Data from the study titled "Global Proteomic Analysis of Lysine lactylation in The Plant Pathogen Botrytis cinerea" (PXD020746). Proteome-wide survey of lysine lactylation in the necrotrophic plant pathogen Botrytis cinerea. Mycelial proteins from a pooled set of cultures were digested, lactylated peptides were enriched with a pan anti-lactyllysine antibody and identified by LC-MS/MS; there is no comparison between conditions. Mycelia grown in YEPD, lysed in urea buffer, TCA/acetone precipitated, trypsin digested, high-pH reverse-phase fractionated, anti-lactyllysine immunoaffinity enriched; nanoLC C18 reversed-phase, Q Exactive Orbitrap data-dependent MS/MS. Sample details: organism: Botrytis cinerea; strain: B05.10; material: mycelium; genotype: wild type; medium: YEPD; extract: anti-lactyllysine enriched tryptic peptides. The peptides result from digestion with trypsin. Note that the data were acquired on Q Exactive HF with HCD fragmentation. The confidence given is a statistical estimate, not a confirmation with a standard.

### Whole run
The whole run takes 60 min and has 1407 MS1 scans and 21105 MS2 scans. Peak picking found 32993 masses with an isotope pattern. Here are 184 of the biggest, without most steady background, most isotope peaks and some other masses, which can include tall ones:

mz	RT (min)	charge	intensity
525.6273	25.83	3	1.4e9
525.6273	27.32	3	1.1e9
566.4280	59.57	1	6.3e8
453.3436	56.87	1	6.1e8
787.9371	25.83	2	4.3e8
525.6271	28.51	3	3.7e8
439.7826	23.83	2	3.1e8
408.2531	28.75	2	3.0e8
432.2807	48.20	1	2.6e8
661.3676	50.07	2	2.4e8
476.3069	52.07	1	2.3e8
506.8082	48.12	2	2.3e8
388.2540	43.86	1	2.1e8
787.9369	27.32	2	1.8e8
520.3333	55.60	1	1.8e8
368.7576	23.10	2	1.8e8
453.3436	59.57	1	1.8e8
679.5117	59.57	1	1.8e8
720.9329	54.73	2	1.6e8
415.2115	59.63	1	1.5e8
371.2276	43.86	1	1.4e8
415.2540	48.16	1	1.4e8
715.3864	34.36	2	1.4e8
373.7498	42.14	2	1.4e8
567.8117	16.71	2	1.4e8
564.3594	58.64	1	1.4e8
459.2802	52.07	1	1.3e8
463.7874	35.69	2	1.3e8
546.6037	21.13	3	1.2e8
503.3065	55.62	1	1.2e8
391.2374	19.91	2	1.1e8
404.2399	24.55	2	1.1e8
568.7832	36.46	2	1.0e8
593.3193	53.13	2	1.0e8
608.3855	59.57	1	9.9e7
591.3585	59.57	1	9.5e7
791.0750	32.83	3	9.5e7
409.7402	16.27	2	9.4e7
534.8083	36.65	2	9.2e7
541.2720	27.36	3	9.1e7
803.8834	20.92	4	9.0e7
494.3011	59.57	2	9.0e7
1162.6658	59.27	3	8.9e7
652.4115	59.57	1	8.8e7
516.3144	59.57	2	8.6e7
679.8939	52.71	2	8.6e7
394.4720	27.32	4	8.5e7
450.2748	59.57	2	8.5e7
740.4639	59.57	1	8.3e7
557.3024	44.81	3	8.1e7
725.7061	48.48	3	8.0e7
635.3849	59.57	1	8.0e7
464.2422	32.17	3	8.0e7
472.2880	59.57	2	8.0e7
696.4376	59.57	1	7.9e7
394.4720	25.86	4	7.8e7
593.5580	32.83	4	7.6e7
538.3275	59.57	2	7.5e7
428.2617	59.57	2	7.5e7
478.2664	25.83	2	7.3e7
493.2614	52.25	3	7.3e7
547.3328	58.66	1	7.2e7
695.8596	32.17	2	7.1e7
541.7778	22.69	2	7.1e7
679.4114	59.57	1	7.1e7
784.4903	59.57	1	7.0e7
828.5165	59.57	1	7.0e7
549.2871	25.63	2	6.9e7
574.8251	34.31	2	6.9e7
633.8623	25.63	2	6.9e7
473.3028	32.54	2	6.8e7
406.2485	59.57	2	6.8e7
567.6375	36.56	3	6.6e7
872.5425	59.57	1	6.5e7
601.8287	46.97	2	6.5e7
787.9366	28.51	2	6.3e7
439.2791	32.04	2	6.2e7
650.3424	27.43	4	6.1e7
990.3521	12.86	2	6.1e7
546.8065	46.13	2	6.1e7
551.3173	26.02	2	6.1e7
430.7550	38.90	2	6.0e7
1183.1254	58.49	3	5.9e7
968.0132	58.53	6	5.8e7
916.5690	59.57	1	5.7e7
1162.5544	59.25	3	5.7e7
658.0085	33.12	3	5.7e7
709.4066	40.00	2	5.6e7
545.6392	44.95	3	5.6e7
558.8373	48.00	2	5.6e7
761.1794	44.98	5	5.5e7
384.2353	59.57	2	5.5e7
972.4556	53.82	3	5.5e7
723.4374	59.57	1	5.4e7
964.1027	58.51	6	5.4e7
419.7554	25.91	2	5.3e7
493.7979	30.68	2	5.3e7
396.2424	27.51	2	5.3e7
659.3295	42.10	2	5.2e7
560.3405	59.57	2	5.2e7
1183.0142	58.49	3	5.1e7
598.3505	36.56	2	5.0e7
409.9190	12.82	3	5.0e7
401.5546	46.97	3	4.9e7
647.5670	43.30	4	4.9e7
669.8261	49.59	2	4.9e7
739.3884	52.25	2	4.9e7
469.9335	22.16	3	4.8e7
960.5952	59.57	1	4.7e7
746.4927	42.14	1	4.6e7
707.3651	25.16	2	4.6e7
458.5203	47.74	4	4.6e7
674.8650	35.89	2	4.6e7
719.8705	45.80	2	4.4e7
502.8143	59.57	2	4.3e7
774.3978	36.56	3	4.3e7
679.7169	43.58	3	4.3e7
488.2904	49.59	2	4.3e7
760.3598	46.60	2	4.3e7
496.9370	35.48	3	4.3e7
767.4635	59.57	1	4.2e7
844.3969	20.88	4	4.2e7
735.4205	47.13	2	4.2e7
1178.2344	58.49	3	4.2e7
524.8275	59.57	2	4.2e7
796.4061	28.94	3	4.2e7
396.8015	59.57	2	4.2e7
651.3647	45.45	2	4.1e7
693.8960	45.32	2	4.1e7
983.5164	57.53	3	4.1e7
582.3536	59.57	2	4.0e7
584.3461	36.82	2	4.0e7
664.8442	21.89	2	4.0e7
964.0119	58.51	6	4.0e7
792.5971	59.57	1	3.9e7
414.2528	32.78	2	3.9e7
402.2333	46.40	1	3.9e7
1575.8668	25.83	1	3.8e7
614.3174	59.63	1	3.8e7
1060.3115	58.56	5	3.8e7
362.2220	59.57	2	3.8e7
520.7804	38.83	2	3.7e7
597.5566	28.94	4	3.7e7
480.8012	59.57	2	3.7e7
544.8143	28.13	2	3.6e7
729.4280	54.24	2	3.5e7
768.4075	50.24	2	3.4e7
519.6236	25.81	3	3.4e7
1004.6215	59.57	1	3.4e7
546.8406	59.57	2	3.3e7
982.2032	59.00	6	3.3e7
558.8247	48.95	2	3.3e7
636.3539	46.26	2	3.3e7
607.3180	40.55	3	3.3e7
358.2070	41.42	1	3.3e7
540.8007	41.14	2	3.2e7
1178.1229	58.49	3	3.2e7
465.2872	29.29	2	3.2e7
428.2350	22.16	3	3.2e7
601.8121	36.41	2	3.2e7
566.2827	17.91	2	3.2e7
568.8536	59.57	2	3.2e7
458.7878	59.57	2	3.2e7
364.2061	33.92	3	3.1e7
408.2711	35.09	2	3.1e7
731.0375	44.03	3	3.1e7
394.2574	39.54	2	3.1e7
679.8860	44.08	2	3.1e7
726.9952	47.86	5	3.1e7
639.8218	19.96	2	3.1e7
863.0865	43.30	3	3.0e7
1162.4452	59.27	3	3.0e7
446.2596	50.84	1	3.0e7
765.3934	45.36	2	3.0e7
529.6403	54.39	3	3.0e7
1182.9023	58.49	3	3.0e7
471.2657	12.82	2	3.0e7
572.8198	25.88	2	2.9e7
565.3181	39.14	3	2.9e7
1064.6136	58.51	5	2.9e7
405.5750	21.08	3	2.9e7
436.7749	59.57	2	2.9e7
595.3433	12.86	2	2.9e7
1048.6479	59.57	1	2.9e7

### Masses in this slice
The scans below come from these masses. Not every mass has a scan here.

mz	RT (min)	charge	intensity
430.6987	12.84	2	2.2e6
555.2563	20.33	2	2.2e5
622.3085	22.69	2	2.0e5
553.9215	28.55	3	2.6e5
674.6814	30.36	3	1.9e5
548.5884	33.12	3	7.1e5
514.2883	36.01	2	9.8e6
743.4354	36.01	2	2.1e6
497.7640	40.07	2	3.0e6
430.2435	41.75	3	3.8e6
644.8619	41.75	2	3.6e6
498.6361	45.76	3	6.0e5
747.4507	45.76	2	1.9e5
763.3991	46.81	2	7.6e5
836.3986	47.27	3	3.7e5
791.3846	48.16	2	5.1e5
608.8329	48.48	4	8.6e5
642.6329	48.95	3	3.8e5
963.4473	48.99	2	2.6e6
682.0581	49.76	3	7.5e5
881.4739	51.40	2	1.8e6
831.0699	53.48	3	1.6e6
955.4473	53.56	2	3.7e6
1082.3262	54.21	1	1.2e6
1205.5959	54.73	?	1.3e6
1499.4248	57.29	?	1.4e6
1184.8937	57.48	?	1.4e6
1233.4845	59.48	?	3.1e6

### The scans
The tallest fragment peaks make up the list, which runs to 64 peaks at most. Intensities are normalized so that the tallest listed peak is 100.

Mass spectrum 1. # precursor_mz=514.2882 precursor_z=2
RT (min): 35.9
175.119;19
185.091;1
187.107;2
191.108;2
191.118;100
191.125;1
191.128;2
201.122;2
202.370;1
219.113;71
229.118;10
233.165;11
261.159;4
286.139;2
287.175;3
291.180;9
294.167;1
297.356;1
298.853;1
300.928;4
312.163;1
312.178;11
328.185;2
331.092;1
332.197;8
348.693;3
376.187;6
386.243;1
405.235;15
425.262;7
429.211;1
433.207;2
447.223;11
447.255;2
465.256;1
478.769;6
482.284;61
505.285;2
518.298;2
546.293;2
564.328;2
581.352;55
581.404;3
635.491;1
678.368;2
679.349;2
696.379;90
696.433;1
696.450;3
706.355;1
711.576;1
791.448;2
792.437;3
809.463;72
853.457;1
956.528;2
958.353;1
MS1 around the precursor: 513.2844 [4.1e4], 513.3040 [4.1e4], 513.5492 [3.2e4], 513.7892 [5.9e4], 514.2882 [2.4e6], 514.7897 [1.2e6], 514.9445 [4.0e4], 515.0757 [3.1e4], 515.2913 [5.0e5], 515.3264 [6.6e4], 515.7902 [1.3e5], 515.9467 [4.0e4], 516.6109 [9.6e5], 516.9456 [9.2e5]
Matches:
1. AFLDVGLHR: firm, 99%
Fragment assignments: 175.119 is y1; 191.118 is a2; 201.122 is int LD-28; 219.113 is b2; 229.118 is int LD; 233.165 is int FL-28; 261.159 is int FL; 291.180 is y5^2+; 294.167 is y2-18; 312.178 is y2; 328.185 is int LDV; 332.197 is b3; 348.693 is y6^2+; 376.187 is int FLD; 405.235 is y7^2+; 425.262 is y3; 429.211 is b4-18; 447.223 is b4; 465.256 is y4-17; 478.769 is y8^2+; 482.284 is y4; 505.285 is p-18^2+; 518.298 is a5; 546.293 is b5; 564.328 is y5-17; 581.352 is y5; 678.368 is y6-18; 679.349 is y6-17; 696.379 is y6; 791.448 is y7-18; 792.437 is y7-17; 809.463 is y7; 853.457 is b8; 956.528 is y8

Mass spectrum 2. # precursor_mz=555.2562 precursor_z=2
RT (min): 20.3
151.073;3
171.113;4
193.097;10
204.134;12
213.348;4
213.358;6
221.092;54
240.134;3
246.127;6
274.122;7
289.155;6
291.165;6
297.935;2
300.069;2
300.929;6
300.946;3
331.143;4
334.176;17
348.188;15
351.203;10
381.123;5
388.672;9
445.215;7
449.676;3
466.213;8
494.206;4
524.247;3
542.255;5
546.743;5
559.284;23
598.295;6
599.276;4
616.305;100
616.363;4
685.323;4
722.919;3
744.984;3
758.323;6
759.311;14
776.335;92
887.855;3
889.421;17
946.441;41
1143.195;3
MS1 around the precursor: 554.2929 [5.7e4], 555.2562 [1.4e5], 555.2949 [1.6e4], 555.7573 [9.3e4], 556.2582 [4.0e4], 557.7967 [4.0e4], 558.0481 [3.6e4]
Matches:
1. YGLC(cam)GPNGSGK: firm, 99%
Fragment assignments: 171.113 is int GL; 193.097 is a2; 204.134 is y2; 221.092 is b2; 246.127 is int LC(cam)-28; 274.122 is int LC(cam); 291.165 is y3; 331.143 is int GLC(cam); 334.176 is b3; 348.188 is y4; 388.672 is y8^2+; 445.215 is y9^2+; 466.213 is a4; 494.206 is b4; 542.255 is y6-17; 546.743 is p-17^2+; 559.284 is y6; 598.295 is y7-18; 599.276 is y7-17; 616.305 is y7; 758.323 is y8-18; 759.311 is y8-17; 776.335 is y8; 889.421 is y9; 946.441 is y10

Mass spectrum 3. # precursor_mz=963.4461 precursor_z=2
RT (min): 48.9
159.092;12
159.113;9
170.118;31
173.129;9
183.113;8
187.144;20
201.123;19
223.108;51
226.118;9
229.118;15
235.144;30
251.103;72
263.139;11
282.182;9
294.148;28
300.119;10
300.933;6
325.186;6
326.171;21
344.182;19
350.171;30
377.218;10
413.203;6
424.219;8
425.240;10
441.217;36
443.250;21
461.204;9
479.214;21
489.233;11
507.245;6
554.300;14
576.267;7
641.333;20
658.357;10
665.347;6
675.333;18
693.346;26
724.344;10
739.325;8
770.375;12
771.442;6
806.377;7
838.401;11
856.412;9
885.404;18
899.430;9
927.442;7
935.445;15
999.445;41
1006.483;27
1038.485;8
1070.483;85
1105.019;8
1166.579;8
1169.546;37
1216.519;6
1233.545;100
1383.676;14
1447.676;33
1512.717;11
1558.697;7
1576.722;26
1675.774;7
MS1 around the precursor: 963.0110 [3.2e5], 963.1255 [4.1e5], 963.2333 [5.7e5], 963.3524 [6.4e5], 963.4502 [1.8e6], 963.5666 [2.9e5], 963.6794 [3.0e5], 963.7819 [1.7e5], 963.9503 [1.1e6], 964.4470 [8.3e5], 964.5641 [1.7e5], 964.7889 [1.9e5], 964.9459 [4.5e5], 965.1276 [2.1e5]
Matches:
1. SYVEK(hib)YANDESLFM(ox)K: good, 90%
Fragment assignments: 173.129 is int SL-28; 183.113 is int SL-18; 201.123 is int SL; 223.108 is a2; 229.118 is int VE; 235.144 is int YV-28; 251.103 is b2; 263.139 is int YV; 294.148 is y2; 326.171 is int EK(hib)-18; 344.182 is int EK(hib); 350.171 is b3; 377.218 is y3-64; 425.240 is int VEK(hib)-18; 441.217 is y3; 443.250 is int VEK(hib); 461.204 is b4-18; 479.214 is b4; 489.233 is int EK(hib)Y-18; 507.245 is int EK(hib)Y; 554.300 is y4; 641.333 is y5; 665.347 is a5; 675.333 is b5-18; 693.346 is b5; 724.344 is y11^2+; 770.375 is y6; 838.401 is y13^2+; 856.412 is b6; 885.404 is y7; 927.442 is b7; 935.445 is y8-64; 999.445 is y8; 1006.483 is y9-64; 1070.483 is y9; 1169.546 is y10-64; 1216.519 is y10-17; 1233.545 is y10; 1383.676 is y11-64; 1447.676 is y11; 1512.717 is y12-64; 1558.697 is y12-18; 1576.722 is y12; 1675.774 is y13

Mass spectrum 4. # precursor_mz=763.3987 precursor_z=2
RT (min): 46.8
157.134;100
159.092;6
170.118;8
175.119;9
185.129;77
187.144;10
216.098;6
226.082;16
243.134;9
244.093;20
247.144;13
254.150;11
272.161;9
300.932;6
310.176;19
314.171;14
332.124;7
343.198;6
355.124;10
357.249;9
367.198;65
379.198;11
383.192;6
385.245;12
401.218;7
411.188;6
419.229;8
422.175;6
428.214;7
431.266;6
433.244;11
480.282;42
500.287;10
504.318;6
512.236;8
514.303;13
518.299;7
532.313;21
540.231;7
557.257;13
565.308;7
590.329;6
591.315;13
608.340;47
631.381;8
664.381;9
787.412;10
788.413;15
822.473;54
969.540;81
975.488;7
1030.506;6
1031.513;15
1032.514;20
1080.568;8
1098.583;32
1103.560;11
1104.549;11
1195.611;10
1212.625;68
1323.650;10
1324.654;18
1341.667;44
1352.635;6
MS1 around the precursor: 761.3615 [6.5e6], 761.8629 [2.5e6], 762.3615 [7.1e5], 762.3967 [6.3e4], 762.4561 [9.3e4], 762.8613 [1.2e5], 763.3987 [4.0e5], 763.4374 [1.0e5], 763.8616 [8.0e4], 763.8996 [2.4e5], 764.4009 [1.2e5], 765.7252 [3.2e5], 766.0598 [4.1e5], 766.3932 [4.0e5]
Matches:
1. ALENEFK(hib)QLGYK: good, 90%
Fragment assignments: 157.134 is a2; 185.129 is b2; 216.098 is int EN-28; 226.082 is int EN-18; 243.134 is int LE; 244.093 is int EN; 310.176 is y2; 314.171 is b3; 343.198 is int K(hib)Q; 367.198 is y3; 411.188 is b4-17; 428.214 is b4; 480.282 is y4; 540.231 is b5-17; 557.257 is b5; 591.315 is y5-17; 608.340 is y5; 822.473 is y6; 969.540 is y7; 1080.568 is y8-18; 1098.583 is y8; 1195.611 is y9-17; 1212.625 is y9; 1323.650 is y10-18; 1324.654 is y10-17; 1341.667 is y10

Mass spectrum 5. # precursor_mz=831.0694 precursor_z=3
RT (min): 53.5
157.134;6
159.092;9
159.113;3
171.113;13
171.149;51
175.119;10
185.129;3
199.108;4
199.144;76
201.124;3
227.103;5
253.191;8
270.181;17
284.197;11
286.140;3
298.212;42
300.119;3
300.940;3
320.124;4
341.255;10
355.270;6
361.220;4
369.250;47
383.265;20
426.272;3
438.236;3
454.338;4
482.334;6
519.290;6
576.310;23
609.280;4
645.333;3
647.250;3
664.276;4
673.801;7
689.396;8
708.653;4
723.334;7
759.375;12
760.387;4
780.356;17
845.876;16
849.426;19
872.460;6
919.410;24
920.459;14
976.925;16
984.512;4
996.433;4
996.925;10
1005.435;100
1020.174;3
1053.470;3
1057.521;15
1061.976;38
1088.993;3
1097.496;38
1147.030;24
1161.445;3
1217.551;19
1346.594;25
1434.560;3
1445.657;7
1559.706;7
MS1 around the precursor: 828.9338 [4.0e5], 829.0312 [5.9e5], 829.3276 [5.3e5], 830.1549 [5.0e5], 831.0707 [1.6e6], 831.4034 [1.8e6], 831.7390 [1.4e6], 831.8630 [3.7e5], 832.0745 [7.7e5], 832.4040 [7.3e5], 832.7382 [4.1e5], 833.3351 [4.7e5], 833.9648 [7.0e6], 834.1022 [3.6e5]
Matches:
1. VVVAIGDFMNVEC(cam)HAC(cam)IGGTSVR: firm, 99%
Fragment assignments: 157.134 is int AI-28; 171.113 is int VA; 171.149 is a2; 175.119 is y1; 185.129 is int AI; 199.144 is b2; 270.181 is int VVA; 284.197 is int VAI; 286.140 is int IGD; 298.212 is b3; 320.124 is int GDF; 341.255 is a4; 361.220 is y3; 369.250 is b4; 383.265 is int VVAI; 454.338 is a5; 482.334 is b5; 519.290 is y5; 576.310 is y6; 609.280 is y11^2+; 673.801 is y12^2+; 689.396 is y7; 723.334 is y13^2+; 780.356 is y14^2+; 845.876 is y15^2+; 849.426 is y8; 919.410 is y16^2+; 920.459 is y9; 976.925 is y17^2+; 996.433 is y18-18^2+; 996.925 is y18-17^2+; 1005.435 is y18^2+; 1053.470 is y19-17^2+; 1057.521 is y10; 1061.976 is y19^2+; 1097.496 is y20^2+; 1147.030 is y21^2+; 1217.551 is y11; 1346.594 is y12; 1445.657 is y13; 1559.706 is y14

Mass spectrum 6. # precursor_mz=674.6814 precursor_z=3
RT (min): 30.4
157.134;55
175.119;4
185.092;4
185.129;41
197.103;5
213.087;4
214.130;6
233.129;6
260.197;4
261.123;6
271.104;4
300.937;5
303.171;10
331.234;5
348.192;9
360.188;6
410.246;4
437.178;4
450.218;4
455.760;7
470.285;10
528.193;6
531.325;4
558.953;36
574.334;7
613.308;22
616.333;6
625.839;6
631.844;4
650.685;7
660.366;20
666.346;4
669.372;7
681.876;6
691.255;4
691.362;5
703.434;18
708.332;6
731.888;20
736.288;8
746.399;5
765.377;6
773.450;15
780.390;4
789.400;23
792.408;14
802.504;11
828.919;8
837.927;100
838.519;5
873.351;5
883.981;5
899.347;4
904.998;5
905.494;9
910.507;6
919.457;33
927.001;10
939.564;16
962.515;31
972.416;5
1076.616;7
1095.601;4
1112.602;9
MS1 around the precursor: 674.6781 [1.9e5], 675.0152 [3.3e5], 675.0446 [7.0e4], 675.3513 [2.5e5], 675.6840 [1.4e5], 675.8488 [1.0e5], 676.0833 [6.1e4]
Matches:
1. AIYPDAEDAHHVGTK(hib)ALK: fair, 80%
Fragment assignments: 157.134 is a2; 185.092 is int PD-28; 185.129 is b2; 213.087 is int PD; 233.129 is int YP-28; 260.197 is y2; 261.123 is int YP; 331.234 is y3; 348.192 is b3; 470.285 is y8^2+; 528.193 is int PDAED; 558.953 is y15^3+; 574.334 is y10^2+; 613.308 is y16^3+; 631.844 is y11^2+; 703.434 is y6; 731.888 is y13^2+; 780.390 is y14-18^2+; 789.400 is y14^2+; 802.504 is y7; 828.919 is y15-18^2+; 837.927 is y15^2+; 919.457 is y16^2+; 939.564 is y8; 1076.616 is y9

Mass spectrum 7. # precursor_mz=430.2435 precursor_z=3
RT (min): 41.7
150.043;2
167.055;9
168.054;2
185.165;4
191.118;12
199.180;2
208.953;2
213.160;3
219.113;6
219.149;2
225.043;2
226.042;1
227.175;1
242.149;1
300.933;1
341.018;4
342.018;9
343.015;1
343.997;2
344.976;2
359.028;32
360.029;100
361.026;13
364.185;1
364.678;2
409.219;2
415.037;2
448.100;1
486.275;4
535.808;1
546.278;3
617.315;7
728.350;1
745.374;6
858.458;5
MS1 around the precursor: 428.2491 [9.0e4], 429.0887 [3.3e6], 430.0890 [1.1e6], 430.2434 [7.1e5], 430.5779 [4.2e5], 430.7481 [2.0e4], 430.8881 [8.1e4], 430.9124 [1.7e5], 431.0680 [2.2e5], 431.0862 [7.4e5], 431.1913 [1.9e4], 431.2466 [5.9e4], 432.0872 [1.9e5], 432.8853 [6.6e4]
Matches:
1. AFVLLQAHFSR: firm, 99%
Fragment assignments: 191.118 is a2; 219.113 is b2; 364.185 is y6-18^2+; 364.678 is y6-17^2+; 409.219 is y3; 486.275 is y8^2+; 535.808 is y9^2+; 546.278 is y4; 617.315 is y5; 728.350 is y6-17; 745.374 is y6; 858.458 is y7

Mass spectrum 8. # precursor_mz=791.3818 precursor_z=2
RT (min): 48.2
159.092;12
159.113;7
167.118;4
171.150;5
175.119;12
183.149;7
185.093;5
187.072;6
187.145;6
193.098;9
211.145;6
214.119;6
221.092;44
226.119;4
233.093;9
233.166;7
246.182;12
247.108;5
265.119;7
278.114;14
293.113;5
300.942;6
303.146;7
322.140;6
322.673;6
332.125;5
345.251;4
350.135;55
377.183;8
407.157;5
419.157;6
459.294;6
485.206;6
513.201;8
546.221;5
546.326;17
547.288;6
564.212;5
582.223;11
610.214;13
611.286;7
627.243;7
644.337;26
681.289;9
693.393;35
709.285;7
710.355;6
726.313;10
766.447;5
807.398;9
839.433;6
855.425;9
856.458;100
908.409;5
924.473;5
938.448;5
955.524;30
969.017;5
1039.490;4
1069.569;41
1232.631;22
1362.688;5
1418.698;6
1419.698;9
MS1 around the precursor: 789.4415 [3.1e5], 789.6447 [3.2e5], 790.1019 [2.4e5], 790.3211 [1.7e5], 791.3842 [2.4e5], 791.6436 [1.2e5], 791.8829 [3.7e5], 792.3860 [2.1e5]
Matches:
1. YGEYNVYFSNVVK: firm, 99%
Fragment assignments: 187.072 is int GE; 193.098 is a2; 214.119 is int NV; 221.092 is b2; 246.182 is y2; 265.119 is int EY-28; 278.114 is int YN; 293.113 is int EY; 322.140 is a3; 332.125 is b3-18; 345.251 is y3; 350.135 is b3; 377.183 is int YNV; 407.157 is int EYN; 459.294 is y4; 485.206 is a4; 513.201 is b4; 546.326 is y5; 610.214 is b5-17; 627.243 is b5; 693.393 is y6; 709.285 is b6-17; 726.313 is b6; 839.433 is y7-17; 856.458 is y7; 955.524 is y8; 1069.569 is y9; 1232.631 is y10; 1418.698 is y12; 1419.698 is y12 isotope

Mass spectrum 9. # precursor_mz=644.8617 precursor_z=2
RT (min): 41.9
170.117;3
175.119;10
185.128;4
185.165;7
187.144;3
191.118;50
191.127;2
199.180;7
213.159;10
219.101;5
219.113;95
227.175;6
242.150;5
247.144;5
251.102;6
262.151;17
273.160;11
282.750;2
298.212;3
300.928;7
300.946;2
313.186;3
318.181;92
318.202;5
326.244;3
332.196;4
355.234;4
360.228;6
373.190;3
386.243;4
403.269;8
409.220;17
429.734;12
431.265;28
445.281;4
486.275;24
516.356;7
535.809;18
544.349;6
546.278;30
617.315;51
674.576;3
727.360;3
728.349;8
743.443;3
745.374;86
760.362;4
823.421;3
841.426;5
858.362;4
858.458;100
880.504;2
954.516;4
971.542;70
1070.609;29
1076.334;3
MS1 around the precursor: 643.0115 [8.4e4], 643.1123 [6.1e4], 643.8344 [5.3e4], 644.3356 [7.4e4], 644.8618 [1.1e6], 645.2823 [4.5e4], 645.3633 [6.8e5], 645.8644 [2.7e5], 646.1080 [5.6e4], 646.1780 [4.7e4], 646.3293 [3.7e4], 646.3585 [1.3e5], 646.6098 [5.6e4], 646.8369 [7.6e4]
The same neutral mass as scan 7, at another charge and at about the same time. Shared peaks include scan 7's b2, y3, y4, y5, y6, y7, y8^2+ and y9^2+.
Matches:
1. AFVLLQAHFSR: firm, 99%
Fragment assignments: 175.119 is y1; 185.165 is int VL-28; 191.118 is a2; 199.180 is int LL-28; 213.159 is int VL; 219.113 is b2; 227.175 is int LL; 242.150 is int LQ; 247.144 is int FV; 262.151 is y2; 313.186 is int LQA; 318.181 is b3; 326.244 is int VLL; 355.234 is int LLQ; 360.228 is int FVL; 373.190 is y6^2+; 403.269 is a4; 409.220 is y3; 429.734 is y7^2+; 431.265 is b4; 486.275 is y8^2+; 516.356 is a5; 535.809 is y9^2+; 544.349 is b5; 546.278 is y4; 617.315 is y5; 727.360 is y6-18; 728.349 is y6-17; 743.443 is b7; 745.374 is y6; 841.426 is y7-17; 858.458 is y7; 880.504 is b8; 954.516 is y8-17; 971.542 is y8; 1070.609 is y9

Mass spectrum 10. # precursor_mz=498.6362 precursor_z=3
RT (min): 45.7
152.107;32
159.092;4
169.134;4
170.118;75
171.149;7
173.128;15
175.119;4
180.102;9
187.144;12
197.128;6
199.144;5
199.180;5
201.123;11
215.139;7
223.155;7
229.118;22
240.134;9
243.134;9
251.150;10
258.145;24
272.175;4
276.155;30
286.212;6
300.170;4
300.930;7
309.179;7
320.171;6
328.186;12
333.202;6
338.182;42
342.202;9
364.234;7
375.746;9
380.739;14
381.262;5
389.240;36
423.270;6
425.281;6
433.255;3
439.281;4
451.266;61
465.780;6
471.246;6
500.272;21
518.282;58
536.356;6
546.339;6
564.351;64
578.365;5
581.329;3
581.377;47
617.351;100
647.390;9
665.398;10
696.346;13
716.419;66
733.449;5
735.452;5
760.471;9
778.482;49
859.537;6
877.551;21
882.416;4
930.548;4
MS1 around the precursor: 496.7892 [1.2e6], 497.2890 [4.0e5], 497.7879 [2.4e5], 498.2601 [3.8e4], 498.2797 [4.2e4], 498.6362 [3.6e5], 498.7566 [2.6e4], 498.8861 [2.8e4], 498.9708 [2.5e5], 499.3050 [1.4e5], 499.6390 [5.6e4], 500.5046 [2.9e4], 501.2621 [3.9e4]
Matches:
1. SIHILK(hib)VVEIEK: good, 85%
Fragment assignments: 171.149 is int VV-28; 173.128 is a2; 199.144 is int VV; 201.123 is b2; 215.139 is int EI-28; 223.155 is int IH-28; 229.118 is int VE; 243.134 is int EI; 251.150 is int IH; 258.145 is y2-18; 276.155 is y2; 300.170 is y5-18^2+; 309.179 is y5^2+; 320.171 is b3-18; 328.186 is int VVE; 338.182 is b3; 342.202 is int VEI; 364.234 is int IHI; 380.739 is b6-18^2+; 389.240 is y3; 423.270 is a4; 433.255 is b4-18; 439.281 is b7^2+; 451.266 is b4; 465.780 is y7^2+; 471.246 is int VEIE; 500.272 is y4-18; 518.282 is y4; 536.356 is a5; 546.339 is b5-18; 564.351 is b5; 578.365 is int HILK(hib); 617.351 is y5; 647.390 is y10^2+; 665.398 is b11-18^2+; 716.419 is y6; 760.471 is b6-18; 778.482 is b6; 859.537 is b7-18; 877.551 is b7; 930.548 is y7

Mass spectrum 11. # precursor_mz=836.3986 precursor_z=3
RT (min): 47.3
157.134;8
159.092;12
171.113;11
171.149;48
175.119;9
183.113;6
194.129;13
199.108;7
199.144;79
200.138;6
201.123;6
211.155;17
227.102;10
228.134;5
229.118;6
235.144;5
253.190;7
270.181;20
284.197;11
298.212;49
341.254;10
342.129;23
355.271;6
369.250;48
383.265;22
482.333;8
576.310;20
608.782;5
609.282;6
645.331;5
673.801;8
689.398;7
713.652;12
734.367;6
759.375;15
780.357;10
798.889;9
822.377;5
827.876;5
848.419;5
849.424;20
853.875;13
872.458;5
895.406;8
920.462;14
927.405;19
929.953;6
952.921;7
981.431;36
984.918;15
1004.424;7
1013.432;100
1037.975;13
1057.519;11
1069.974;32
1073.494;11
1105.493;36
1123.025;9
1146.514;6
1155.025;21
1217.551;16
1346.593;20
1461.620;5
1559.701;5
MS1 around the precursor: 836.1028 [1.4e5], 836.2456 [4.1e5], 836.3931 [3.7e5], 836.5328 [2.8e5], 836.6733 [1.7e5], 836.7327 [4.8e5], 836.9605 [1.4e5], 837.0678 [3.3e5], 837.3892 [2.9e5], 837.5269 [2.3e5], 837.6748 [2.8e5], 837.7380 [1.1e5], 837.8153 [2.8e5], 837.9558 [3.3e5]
Against scan 5, the neutral mass is about 15.99 Da heavier. The peaks in common include scan 5's y9, y10, y11, y11^2+, y12, y12^2+, y14 and y14^2+. Shifted by that mass, divided by the ion's charge: scan 5's y15^2+ to 853.875, y16^2+ to 927.405, y17^2+ to 984.918, y18^2+ to 1013.432, y19^2+ to 1069.974.
Matches:
1. VVVAIGDFM(ox)NVEC(cam)HAC(cam)IGGTSVR: firm, 99%
Fragment assignments: 171.113 is int VA; 171.149 is a2; 175.119 is y1; 199.144 is b2; 201.123 is int VE-28; 228.134 is int IGG; 229.118 is int VE; 270.181 is int VVA; 284.197 is int VAI; 298.212 is b3; 341.254 is a4; 369.250 is b4; 383.265 is int VVAI; 482.333 is b5; 576.310 is y6; 609.282 is y11^2+; 673.801 is y12^2+; 689.398 is y7; 780.357 is y14^2+; 849.424 is y8; 853.875 is y15^2+; 895.406 is y16-64^2+; 920.462 is y9; 927.405 is y16^2+; 952.921 is y17-64^2+; 981.431 is y18-64^2+; 984.918 is y17^2+; 1004.424 is y18-18^2+; 1013.432 is y18^2+; 1037.975 is y19-64^2+; 1057.519 is y10; 1069.974 is y19^2+; 1073.494 is y20-64^2+; 1105.493 is y20^2+; 1123.025 is y21-64^2+; 1146.514 is y21-17^2+; 1155.025 is y21^2+; 1217.551 is y11; 1346.593 is y12; 1559.701 is y14

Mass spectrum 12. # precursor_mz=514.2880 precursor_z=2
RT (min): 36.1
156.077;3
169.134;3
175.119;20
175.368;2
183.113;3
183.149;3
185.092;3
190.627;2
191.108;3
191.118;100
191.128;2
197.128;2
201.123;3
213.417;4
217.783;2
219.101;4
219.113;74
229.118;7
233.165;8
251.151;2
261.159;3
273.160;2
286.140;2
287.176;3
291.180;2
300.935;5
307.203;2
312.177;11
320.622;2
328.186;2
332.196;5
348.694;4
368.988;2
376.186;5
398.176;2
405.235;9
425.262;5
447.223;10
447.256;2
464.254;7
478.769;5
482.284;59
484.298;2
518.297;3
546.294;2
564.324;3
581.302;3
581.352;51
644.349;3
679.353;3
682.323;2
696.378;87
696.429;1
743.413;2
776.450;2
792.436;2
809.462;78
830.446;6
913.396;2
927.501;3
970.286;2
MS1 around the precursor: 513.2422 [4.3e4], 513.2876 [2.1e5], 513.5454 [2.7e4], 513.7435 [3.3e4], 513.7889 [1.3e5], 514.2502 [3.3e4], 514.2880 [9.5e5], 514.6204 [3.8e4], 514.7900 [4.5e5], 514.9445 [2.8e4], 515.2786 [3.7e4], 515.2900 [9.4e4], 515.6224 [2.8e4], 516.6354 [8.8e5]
Same precursor as scan 1 and at about the same time. The peaks in common include scan 1's y4, y5, y5^2+, y6, y6^2+, y7, y7^2+ and y8^2+.
Matches:
1. AFLDVGLHR: firm, 99%
Fragment assignments: 175.119 is y1; 191.118 is a2; 201.123 is int LD-28; 219.113 is b2; 229.118 is int LD; 233.165 is int FL-28; 251.151 is int LH; 261.159 is int FL; 291.180 is y5^2+; 312.177 is y2; 328.186 is int LDV; 332.196 is b3; 348.694 is y6^2+; 376.186 is int FLD; 405.235 is y7^2+; 425.262 is y3; 447.223 is b4; 478.769 is y8^2+; 482.284 is y4; 518.297 is a5; 546.294 is b5; 564.324 is y5-17; 581.352 is y5; 679.353 is y6-17; 696.378 is y6; 792.436 is y7-17; 809.462 is y7

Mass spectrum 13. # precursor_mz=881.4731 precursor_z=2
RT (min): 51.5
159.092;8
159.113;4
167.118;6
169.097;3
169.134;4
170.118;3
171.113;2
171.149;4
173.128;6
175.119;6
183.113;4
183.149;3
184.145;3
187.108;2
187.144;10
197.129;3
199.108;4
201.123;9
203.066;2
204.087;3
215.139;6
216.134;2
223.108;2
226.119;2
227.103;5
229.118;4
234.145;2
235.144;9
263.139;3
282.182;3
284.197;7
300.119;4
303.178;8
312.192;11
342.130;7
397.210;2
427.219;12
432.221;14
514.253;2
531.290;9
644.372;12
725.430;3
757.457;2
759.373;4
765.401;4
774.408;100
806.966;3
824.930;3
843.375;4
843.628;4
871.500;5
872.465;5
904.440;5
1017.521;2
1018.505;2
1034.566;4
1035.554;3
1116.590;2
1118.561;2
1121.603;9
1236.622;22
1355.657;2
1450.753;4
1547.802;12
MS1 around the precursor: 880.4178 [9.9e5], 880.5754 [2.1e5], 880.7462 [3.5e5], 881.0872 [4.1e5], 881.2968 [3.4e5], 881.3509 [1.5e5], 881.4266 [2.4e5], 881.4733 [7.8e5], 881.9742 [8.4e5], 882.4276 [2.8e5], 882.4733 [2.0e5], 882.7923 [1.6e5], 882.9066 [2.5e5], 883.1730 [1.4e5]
Matches:
1. LTPK(hib)DSYNILVEQR: good, 90%
Fragment assignments: 171.113 is int TP-28; 175.119 is y1; 187.144 is a2; 197.129 is b2-18; 199.108 is int TP; 201.123 is int VE-28; 203.066 is int DS; 215.139 is b2; 229.118 is int VE; 284.197 is a3; 303.178 is y2; 312.192 is b3; 427.219 is int PK(hib)D; 432.221 is y3; 514.253 is int PK(hib)DS; 531.290 is y4; 644.372 is y5; 757.457 is y6; 765.401 is y12-18^2+; 774.408 is y12^2+; 824.930 is y13^2+; 871.500 is y7; 872.465 is p-18^2+; 1034.566 is y8; 1121.603 is y9; 1236.622 is y10; 1450.753 is y11; 1547.802 is y12

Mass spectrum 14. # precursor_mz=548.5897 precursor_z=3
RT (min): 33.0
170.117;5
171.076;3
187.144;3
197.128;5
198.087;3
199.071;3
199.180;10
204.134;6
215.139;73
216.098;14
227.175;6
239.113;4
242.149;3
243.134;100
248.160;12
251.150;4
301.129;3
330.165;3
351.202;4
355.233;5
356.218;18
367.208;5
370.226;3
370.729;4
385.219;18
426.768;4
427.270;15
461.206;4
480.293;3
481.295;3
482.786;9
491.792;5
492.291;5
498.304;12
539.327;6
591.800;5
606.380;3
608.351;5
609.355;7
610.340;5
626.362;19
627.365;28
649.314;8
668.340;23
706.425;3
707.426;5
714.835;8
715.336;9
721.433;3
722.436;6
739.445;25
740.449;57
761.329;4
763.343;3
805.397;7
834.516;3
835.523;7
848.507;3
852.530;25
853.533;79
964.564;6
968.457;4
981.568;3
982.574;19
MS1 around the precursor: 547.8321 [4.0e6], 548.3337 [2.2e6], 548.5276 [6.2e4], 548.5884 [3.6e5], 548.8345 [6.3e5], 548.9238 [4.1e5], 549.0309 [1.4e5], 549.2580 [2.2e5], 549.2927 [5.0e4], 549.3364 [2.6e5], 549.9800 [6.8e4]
Matches:
1. TNMDK(hib)YHPGYFGK: tentative, 40%
Fragment assignments: 198.087 is b2-18; 199.071 is b2-17; 204.134 is y2; 216.098 is b2; 351.202 is y3; 591.800 is y9^2+; 649.314 is y10^2+; 668.340 is y6; 714.835 is y11^2+; 715.336 is y11^2+ isotope; 763.343 is y12-17^2+; 805.397 is y7; 968.457 is y8

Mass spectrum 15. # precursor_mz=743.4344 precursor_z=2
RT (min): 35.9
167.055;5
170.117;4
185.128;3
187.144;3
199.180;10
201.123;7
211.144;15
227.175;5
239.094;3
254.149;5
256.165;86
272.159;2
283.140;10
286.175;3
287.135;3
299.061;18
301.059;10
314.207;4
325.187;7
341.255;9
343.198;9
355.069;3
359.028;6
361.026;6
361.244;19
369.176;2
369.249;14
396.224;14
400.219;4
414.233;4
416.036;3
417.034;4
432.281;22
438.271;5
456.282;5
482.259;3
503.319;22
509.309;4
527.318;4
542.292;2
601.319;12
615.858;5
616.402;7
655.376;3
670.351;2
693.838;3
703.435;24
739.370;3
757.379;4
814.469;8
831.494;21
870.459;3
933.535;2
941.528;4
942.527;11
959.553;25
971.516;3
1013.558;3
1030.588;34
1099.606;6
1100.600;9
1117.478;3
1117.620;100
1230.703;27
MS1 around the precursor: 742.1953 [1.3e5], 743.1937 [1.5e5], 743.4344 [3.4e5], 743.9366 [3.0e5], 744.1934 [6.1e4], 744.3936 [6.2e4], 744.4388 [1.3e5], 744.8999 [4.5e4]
Matches:
1. AAIISAQQSLAAK(hib)K: good, 85%
Fragment assignments: 185.128 is int AI; 199.180 is int II-28; 201.123 is int IS; 227.175 is int II; 254.149 is int ISA-18; 256.165 is b3; 272.159 is int ISA; 286.175 is int AK(hib); 287.135 is int SAQ; 314.207 is int IIS; 341.255 is a4; 343.198 is int SLAA; 361.244 is y2; 369.249 is b4; 400.219 is int ISAQ; 432.281 is y3; 438.271 is b5-18; 456.282 is b5; 503.319 is y4; 509.309 is b6-18; 527.318 is b6; 615.858 is y11^2+; 616.402 is y5; 655.376 is b7; 703.435 is y6; 814.469 is y7-17; 831.494 is y7; 942.527 is y8-17; 959.553 is y8; 1013.558 is y9-17; 1030.588 is y9; 1099.606 is y10-18; 1100.600 is y10-17; 1117.620 is y10; 1230.703 is y11

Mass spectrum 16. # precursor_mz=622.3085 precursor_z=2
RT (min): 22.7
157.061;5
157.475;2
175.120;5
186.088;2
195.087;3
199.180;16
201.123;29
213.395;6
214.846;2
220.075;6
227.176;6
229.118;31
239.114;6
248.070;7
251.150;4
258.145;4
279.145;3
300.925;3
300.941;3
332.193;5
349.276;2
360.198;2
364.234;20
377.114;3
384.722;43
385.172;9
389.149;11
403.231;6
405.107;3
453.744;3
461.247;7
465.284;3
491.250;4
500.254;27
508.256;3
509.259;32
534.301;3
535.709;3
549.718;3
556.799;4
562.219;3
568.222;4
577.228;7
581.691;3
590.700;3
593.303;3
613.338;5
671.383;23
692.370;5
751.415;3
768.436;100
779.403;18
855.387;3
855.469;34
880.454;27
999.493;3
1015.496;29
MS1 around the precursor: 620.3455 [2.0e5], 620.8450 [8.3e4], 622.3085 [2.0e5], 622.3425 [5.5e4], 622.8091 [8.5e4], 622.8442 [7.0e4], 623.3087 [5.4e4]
Matches:
1. VEC(cam)SPPLTNAR: good, 95%
Fragment assignments: 175.120 is y1; 186.088 is int NA; 201.123 is a2; 220.075 is int C(cam)S-28; 229.118 is b2; 248.070 is int C(cam)S; 360.198 is y3; 377.114 is int EC(cam)S; 384.722 is y7^2+; 389.149 is b3; 461.247 is y4; 508.256 is y9^2+; 671.383 is y6; 751.415 is y7-17; 768.436 is y7; 855.469 is y8; 1015.496 is y9

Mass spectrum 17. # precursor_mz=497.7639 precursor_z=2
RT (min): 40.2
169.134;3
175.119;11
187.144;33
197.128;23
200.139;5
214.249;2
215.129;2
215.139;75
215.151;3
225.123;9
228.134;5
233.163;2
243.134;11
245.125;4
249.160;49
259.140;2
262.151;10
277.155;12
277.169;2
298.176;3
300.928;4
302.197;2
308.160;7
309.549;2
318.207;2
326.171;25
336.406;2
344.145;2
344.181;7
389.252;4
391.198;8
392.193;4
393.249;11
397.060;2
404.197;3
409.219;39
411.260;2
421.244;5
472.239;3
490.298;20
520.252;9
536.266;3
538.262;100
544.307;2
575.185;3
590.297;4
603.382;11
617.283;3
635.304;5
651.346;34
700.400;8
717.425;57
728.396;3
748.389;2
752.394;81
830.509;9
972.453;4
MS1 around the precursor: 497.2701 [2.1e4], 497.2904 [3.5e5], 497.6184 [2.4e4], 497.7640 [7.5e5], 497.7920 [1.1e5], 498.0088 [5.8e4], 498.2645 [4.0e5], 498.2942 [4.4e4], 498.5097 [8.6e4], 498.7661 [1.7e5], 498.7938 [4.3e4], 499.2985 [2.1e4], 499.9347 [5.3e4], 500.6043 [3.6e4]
Matches:
1. EITIEFSR: firm, 99%
Fragment assignments: 175.119 is y1; 215.139 is a2; 225.123 is b2-18; 243.134 is b2; 245.125 is y2-17; 262.151 is y2; 344.181 is b3; 392.193 is y3-17; 409.219 is y3; 520.252 is y4-18; 538.262 is y4; 651.346 is y5; 752.394 is y6
Probably co-isolated: YLNITLTR/2 at m/z 497.29, with 277.155 is b2; 389.252 is y3; 391.198 is b3; 490.298 is y4; 603.382 is y5; 717.425 is y6; 830.509 is y7

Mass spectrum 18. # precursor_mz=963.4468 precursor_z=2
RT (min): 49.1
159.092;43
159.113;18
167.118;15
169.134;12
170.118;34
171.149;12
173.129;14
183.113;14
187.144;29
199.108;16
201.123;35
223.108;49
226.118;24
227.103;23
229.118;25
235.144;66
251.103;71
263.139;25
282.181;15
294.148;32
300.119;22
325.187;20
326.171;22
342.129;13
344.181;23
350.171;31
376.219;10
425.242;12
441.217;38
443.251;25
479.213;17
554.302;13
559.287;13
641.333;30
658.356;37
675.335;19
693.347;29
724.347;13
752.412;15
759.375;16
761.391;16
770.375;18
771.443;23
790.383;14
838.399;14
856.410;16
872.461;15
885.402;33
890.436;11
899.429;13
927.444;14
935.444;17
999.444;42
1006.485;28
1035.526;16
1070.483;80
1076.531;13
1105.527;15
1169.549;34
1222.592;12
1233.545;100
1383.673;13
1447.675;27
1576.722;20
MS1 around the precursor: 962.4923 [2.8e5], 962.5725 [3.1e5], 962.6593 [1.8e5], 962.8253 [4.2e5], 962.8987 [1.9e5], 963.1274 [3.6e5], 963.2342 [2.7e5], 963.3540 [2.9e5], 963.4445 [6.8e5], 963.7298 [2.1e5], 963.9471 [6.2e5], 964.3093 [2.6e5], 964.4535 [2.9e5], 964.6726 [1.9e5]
The same precursor as scan 3 and at about the same time. Shared peaks include scan 3's y7, y8, y9, y10, y11, y11^2+, y12 and y13^2+.
Matches:
1. SYVEK(hib)YANDESLFM(ox)K: good, 90%
Fragment assignments: 173.129 is int SL-28; 183.113 is int SL-18; 201.123 is int SL; 223.108 is a2; 229.118 is int VE; 235.144 is int YV-28; 251.103 is b2; 263.139 is int YV; 294.148 is y2; 326.171 is int EK(hib)-18; 344.181 is int EK(hib); 350.171 is b3; 425.242 is int VEK(hib)-18; 441.217 is y3; 443.251 is int VEK(hib); 479.213 is b4; 554.302 is y4; 641.333 is y5; 675.335 is b5-18; 693.347 is b5; 724.347 is y11^2+; 770.375 is y6; 838.399 is y13^2+; 856.410 is b6; 885.402 is y7; 927.444 is b7; 935.444 is y8-64; 999.444 is y8; 1006.485 is y9-64; 1070.483 is y9; 1169.549 is y10-64; 1233.545 is y10; 1383.673 is y11-64; 1447.675 is y11; 1576.722 is y12

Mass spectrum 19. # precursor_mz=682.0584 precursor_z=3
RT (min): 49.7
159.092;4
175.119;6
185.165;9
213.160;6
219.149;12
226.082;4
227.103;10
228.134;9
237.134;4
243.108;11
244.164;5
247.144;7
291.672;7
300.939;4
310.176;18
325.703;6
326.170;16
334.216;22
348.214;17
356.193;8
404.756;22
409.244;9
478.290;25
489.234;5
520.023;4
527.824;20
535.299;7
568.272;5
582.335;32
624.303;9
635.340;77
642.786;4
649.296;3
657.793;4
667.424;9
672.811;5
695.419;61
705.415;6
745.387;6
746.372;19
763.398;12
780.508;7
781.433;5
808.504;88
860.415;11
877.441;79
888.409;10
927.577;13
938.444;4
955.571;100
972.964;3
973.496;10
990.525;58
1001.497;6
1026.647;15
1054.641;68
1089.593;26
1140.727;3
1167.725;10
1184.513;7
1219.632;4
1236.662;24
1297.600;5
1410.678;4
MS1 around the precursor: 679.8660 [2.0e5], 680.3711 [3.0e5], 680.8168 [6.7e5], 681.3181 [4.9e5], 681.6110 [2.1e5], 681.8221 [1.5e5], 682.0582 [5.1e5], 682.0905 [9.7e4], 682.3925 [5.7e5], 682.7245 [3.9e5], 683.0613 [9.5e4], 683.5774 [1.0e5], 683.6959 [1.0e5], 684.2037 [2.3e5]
Matches:
1. RPK(hib)NILFVINQPEVYK: good, 90%
Fragment assignments: 185.165 is int VI-28; 213.160 is int VI; 219.149 is int FV-28; 227.103 is int PE; 228.134 is int NI; 237.134 is b2-17; 243.108 is int NQ; 247.144 is int FV; 291.672 is b4^2+; 310.176 is y2; 326.170 is int PEV; 348.214 is b5^2+; 356.193 is int INQ; 404.756 is b6^2+; 409.244 is y3; 478.290 is b7^2+; 489.234 is int PEVY; 527.824 is b8^2+; 582.335 is b4; 635.340 is y5; 667.424 is a5; 695.419 is b5; 705.415 is b11^2+; 745.387 is y6-18; 746.372 is y6-17; 763.398 is y6; 780.508 is a6; 808.504 is b6; 860.415 is y7-17; 877.441 is y7; 927.577 is a7; 955.571 is b7; 973.496 is y8-17; 990.525 is y8; 1026.647 is a8; 1054.641 is b8; 1089.593 is y9; 1167.725 is b9; 1219.632 is y10-17; 1236.662 is y10

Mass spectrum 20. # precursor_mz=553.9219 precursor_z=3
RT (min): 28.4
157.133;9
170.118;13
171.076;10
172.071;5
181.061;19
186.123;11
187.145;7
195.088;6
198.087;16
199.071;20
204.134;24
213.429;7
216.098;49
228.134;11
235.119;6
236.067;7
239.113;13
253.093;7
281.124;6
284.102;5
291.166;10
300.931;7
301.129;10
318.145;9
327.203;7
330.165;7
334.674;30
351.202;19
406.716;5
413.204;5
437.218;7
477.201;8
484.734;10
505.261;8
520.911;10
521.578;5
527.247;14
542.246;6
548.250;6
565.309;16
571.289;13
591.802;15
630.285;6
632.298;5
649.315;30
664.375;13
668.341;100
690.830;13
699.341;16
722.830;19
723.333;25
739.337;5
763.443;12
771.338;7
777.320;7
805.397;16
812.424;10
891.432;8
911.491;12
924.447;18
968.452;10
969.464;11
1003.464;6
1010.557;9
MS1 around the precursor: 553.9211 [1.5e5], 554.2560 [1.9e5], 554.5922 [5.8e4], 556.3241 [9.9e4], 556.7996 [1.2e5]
Matches:
1. TNM(ox)DK(hib)YHPGYFGK: good, 90%
Fragment assignments: 186.123 is y2-18; 198.087 is b2-18; 199.071 is b2-17; 204.134 is y2; 216.098 is b2; 235.119 is int HP; 301.129 is int YH; 318.145 is int PGY; 330.165 is int DK(hib); 334.674 is y6^2+; 351.202 is y3; 477.201 is int M(ox)DK(hib); 484.734 is y8^2+; 548.250 is p-17^3+; 571.289 is y5; 591.802 is y9^2+; 630.285 is int DK(hib)YH; 649.315 is y10^2+; 668.341 is y6; 690.830 is y11-64^2+; 722.830 is y11^2+; 723.333 is y11^2+ isotope; 771.338 is y12-17^2+; 805.397 is y7; 968.452 is y8

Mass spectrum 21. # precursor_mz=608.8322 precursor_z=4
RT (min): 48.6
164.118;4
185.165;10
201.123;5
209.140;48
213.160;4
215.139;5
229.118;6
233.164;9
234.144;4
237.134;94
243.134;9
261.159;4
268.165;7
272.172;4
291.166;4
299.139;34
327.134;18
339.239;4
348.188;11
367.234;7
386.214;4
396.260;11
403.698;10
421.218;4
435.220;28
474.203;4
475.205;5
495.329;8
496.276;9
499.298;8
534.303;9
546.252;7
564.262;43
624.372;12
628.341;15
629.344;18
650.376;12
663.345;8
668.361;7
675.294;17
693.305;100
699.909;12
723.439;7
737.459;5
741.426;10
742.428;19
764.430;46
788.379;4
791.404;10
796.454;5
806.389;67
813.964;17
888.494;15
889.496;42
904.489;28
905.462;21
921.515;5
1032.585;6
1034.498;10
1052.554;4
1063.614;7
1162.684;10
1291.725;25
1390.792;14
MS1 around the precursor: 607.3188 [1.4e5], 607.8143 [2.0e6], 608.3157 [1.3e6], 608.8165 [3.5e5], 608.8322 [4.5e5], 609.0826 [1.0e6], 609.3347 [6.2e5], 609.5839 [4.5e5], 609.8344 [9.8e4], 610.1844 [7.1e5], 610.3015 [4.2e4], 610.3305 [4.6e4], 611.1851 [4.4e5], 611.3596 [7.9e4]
Matches: unknown
A peptide near this m/z would explain some peaks: YYFIEINPR/2 at m/z 607.81, with 272.172 is y2; 327.134 is b2; 386.214 is y3; 474.203 is b3; 499.298 is y4; 628.341 is y5; 741.426 is y6; 888.494 is y7

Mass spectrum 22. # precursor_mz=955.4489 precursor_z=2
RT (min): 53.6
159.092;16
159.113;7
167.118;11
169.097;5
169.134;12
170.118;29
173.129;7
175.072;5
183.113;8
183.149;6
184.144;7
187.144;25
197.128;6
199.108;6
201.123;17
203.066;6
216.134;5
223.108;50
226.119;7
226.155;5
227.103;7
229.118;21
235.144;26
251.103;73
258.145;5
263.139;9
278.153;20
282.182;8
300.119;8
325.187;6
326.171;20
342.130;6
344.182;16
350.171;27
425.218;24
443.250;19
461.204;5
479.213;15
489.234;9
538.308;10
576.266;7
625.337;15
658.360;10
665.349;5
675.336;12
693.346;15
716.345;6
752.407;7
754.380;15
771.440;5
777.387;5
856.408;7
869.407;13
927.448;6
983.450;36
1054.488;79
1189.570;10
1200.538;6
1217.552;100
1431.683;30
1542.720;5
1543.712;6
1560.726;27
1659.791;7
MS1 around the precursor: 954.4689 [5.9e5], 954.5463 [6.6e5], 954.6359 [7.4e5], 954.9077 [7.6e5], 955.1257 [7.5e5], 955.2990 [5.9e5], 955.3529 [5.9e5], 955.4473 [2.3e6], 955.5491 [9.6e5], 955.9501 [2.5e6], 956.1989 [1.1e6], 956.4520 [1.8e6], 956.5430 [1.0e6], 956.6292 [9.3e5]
Compared with scan 3, this peptide measures about 15.99 Da lighter. Shared peaks include that scan's b2, b3, b4, b5, b6 and b7. Moved by the same mass: scan 3's y2 to 278.153, y3 to 425.218, y4 to 538.308, y5 to 625.337, y6 to 754.380.
Matches:
1. SYVEK(hib)YANDESLFMK: good, 90%
Fragment assignments: 173.129 is int SL-28; 183.113 is int SL-18; 201.123 is int SL; 223.108 is a2; 229.118 is int VE; 235.144 is int YV-28; 251.103 is b2; 263.139 is int YV; 278.153 is y2; 326.171 is int EK(hib)-18; 344.182 is int EK(hib); 350.171 is b3; 425.218 is y3; 443.250 is int VEK(hib); 461.204 is b4-18; 479.213 is b4; 538.308 is y4; 625.337 is y5; 665.349 is a5; 675.336 is b5-18; 693.346 is b5; 716.345 is y11^2+; 754.380 is y6; 856.408 is b6; 869.407 is y7; 927.448 is b7; 983.450 is y8; 1054.488 is y9; 1217.552 is y10; 1431.683 is y11; 1542.720 is y12-18; 1543.712 is y12-17; 1560.726 is y12; 1659.791 is y13

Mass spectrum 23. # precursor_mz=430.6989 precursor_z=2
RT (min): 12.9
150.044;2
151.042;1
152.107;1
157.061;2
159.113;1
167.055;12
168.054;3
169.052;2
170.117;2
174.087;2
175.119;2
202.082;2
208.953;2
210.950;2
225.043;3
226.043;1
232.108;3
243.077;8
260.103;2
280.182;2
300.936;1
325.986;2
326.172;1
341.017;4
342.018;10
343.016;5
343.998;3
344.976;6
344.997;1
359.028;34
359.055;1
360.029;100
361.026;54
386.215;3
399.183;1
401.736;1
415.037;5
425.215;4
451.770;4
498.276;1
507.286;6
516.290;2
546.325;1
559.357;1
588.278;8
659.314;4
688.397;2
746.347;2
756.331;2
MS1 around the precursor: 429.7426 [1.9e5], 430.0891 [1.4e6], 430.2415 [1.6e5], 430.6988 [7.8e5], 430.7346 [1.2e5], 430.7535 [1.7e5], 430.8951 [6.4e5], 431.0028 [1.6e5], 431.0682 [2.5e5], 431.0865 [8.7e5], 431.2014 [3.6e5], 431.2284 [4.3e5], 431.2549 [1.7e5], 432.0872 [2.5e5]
Matches:
1. NSAYYSR: good, 90%
Fragment assignments: 174.087 is a2; 175.119 is y1; 202.082 is b2; 425.215 is y3; 588.278 is y4; 659.314 is y5; 746.347 is y6

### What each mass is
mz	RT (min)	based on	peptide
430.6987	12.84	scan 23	NSAYYSR
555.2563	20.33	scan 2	YGLC(cam)GPNGSGK
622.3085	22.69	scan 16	VEC(cam)SPPLTNAR
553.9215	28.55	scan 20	TNM(ox)DK(hib)YHPGYFGK
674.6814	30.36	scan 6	AIYPDAEDAHHVGTK(hib)ALK (uncertain)
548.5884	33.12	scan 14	TNMDK(hib)YHPGYFGK (only a guess)
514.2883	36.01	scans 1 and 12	AFLDVGLHR
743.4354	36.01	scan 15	AAIISAQQSLAAK(hib)K
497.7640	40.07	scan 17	EITIEFSR
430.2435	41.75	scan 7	AFVLLQAHFSR
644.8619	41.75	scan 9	AFVLLQAHFSR
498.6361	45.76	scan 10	SIHILK(hib)VVEIEK
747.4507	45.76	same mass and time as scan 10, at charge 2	SIHILK(hib)VVEIEK
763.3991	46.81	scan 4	ALENEFK(hib)QLGYK
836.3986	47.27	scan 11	VVVAIGDFM(ox)NVEC(cam)HAC(cam)IGGTSVR
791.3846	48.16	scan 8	YGEYNVYFSNVVK
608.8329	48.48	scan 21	unlabelled
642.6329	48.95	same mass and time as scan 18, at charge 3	SYVEK(hib)YANDESLFM(ox)K
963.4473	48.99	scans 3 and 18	SYVEK(hib)YANDESLFM(ox)K
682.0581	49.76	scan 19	RPK(hib)NILFVINQPEVYK
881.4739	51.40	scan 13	LTPK(hib)DSYNILVEQR
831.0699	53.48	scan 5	VVVAIGDFMNVEC(cam)HAC(cam)IGGTSVR
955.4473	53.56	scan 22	SYVEK(hib)YANDESLFMK
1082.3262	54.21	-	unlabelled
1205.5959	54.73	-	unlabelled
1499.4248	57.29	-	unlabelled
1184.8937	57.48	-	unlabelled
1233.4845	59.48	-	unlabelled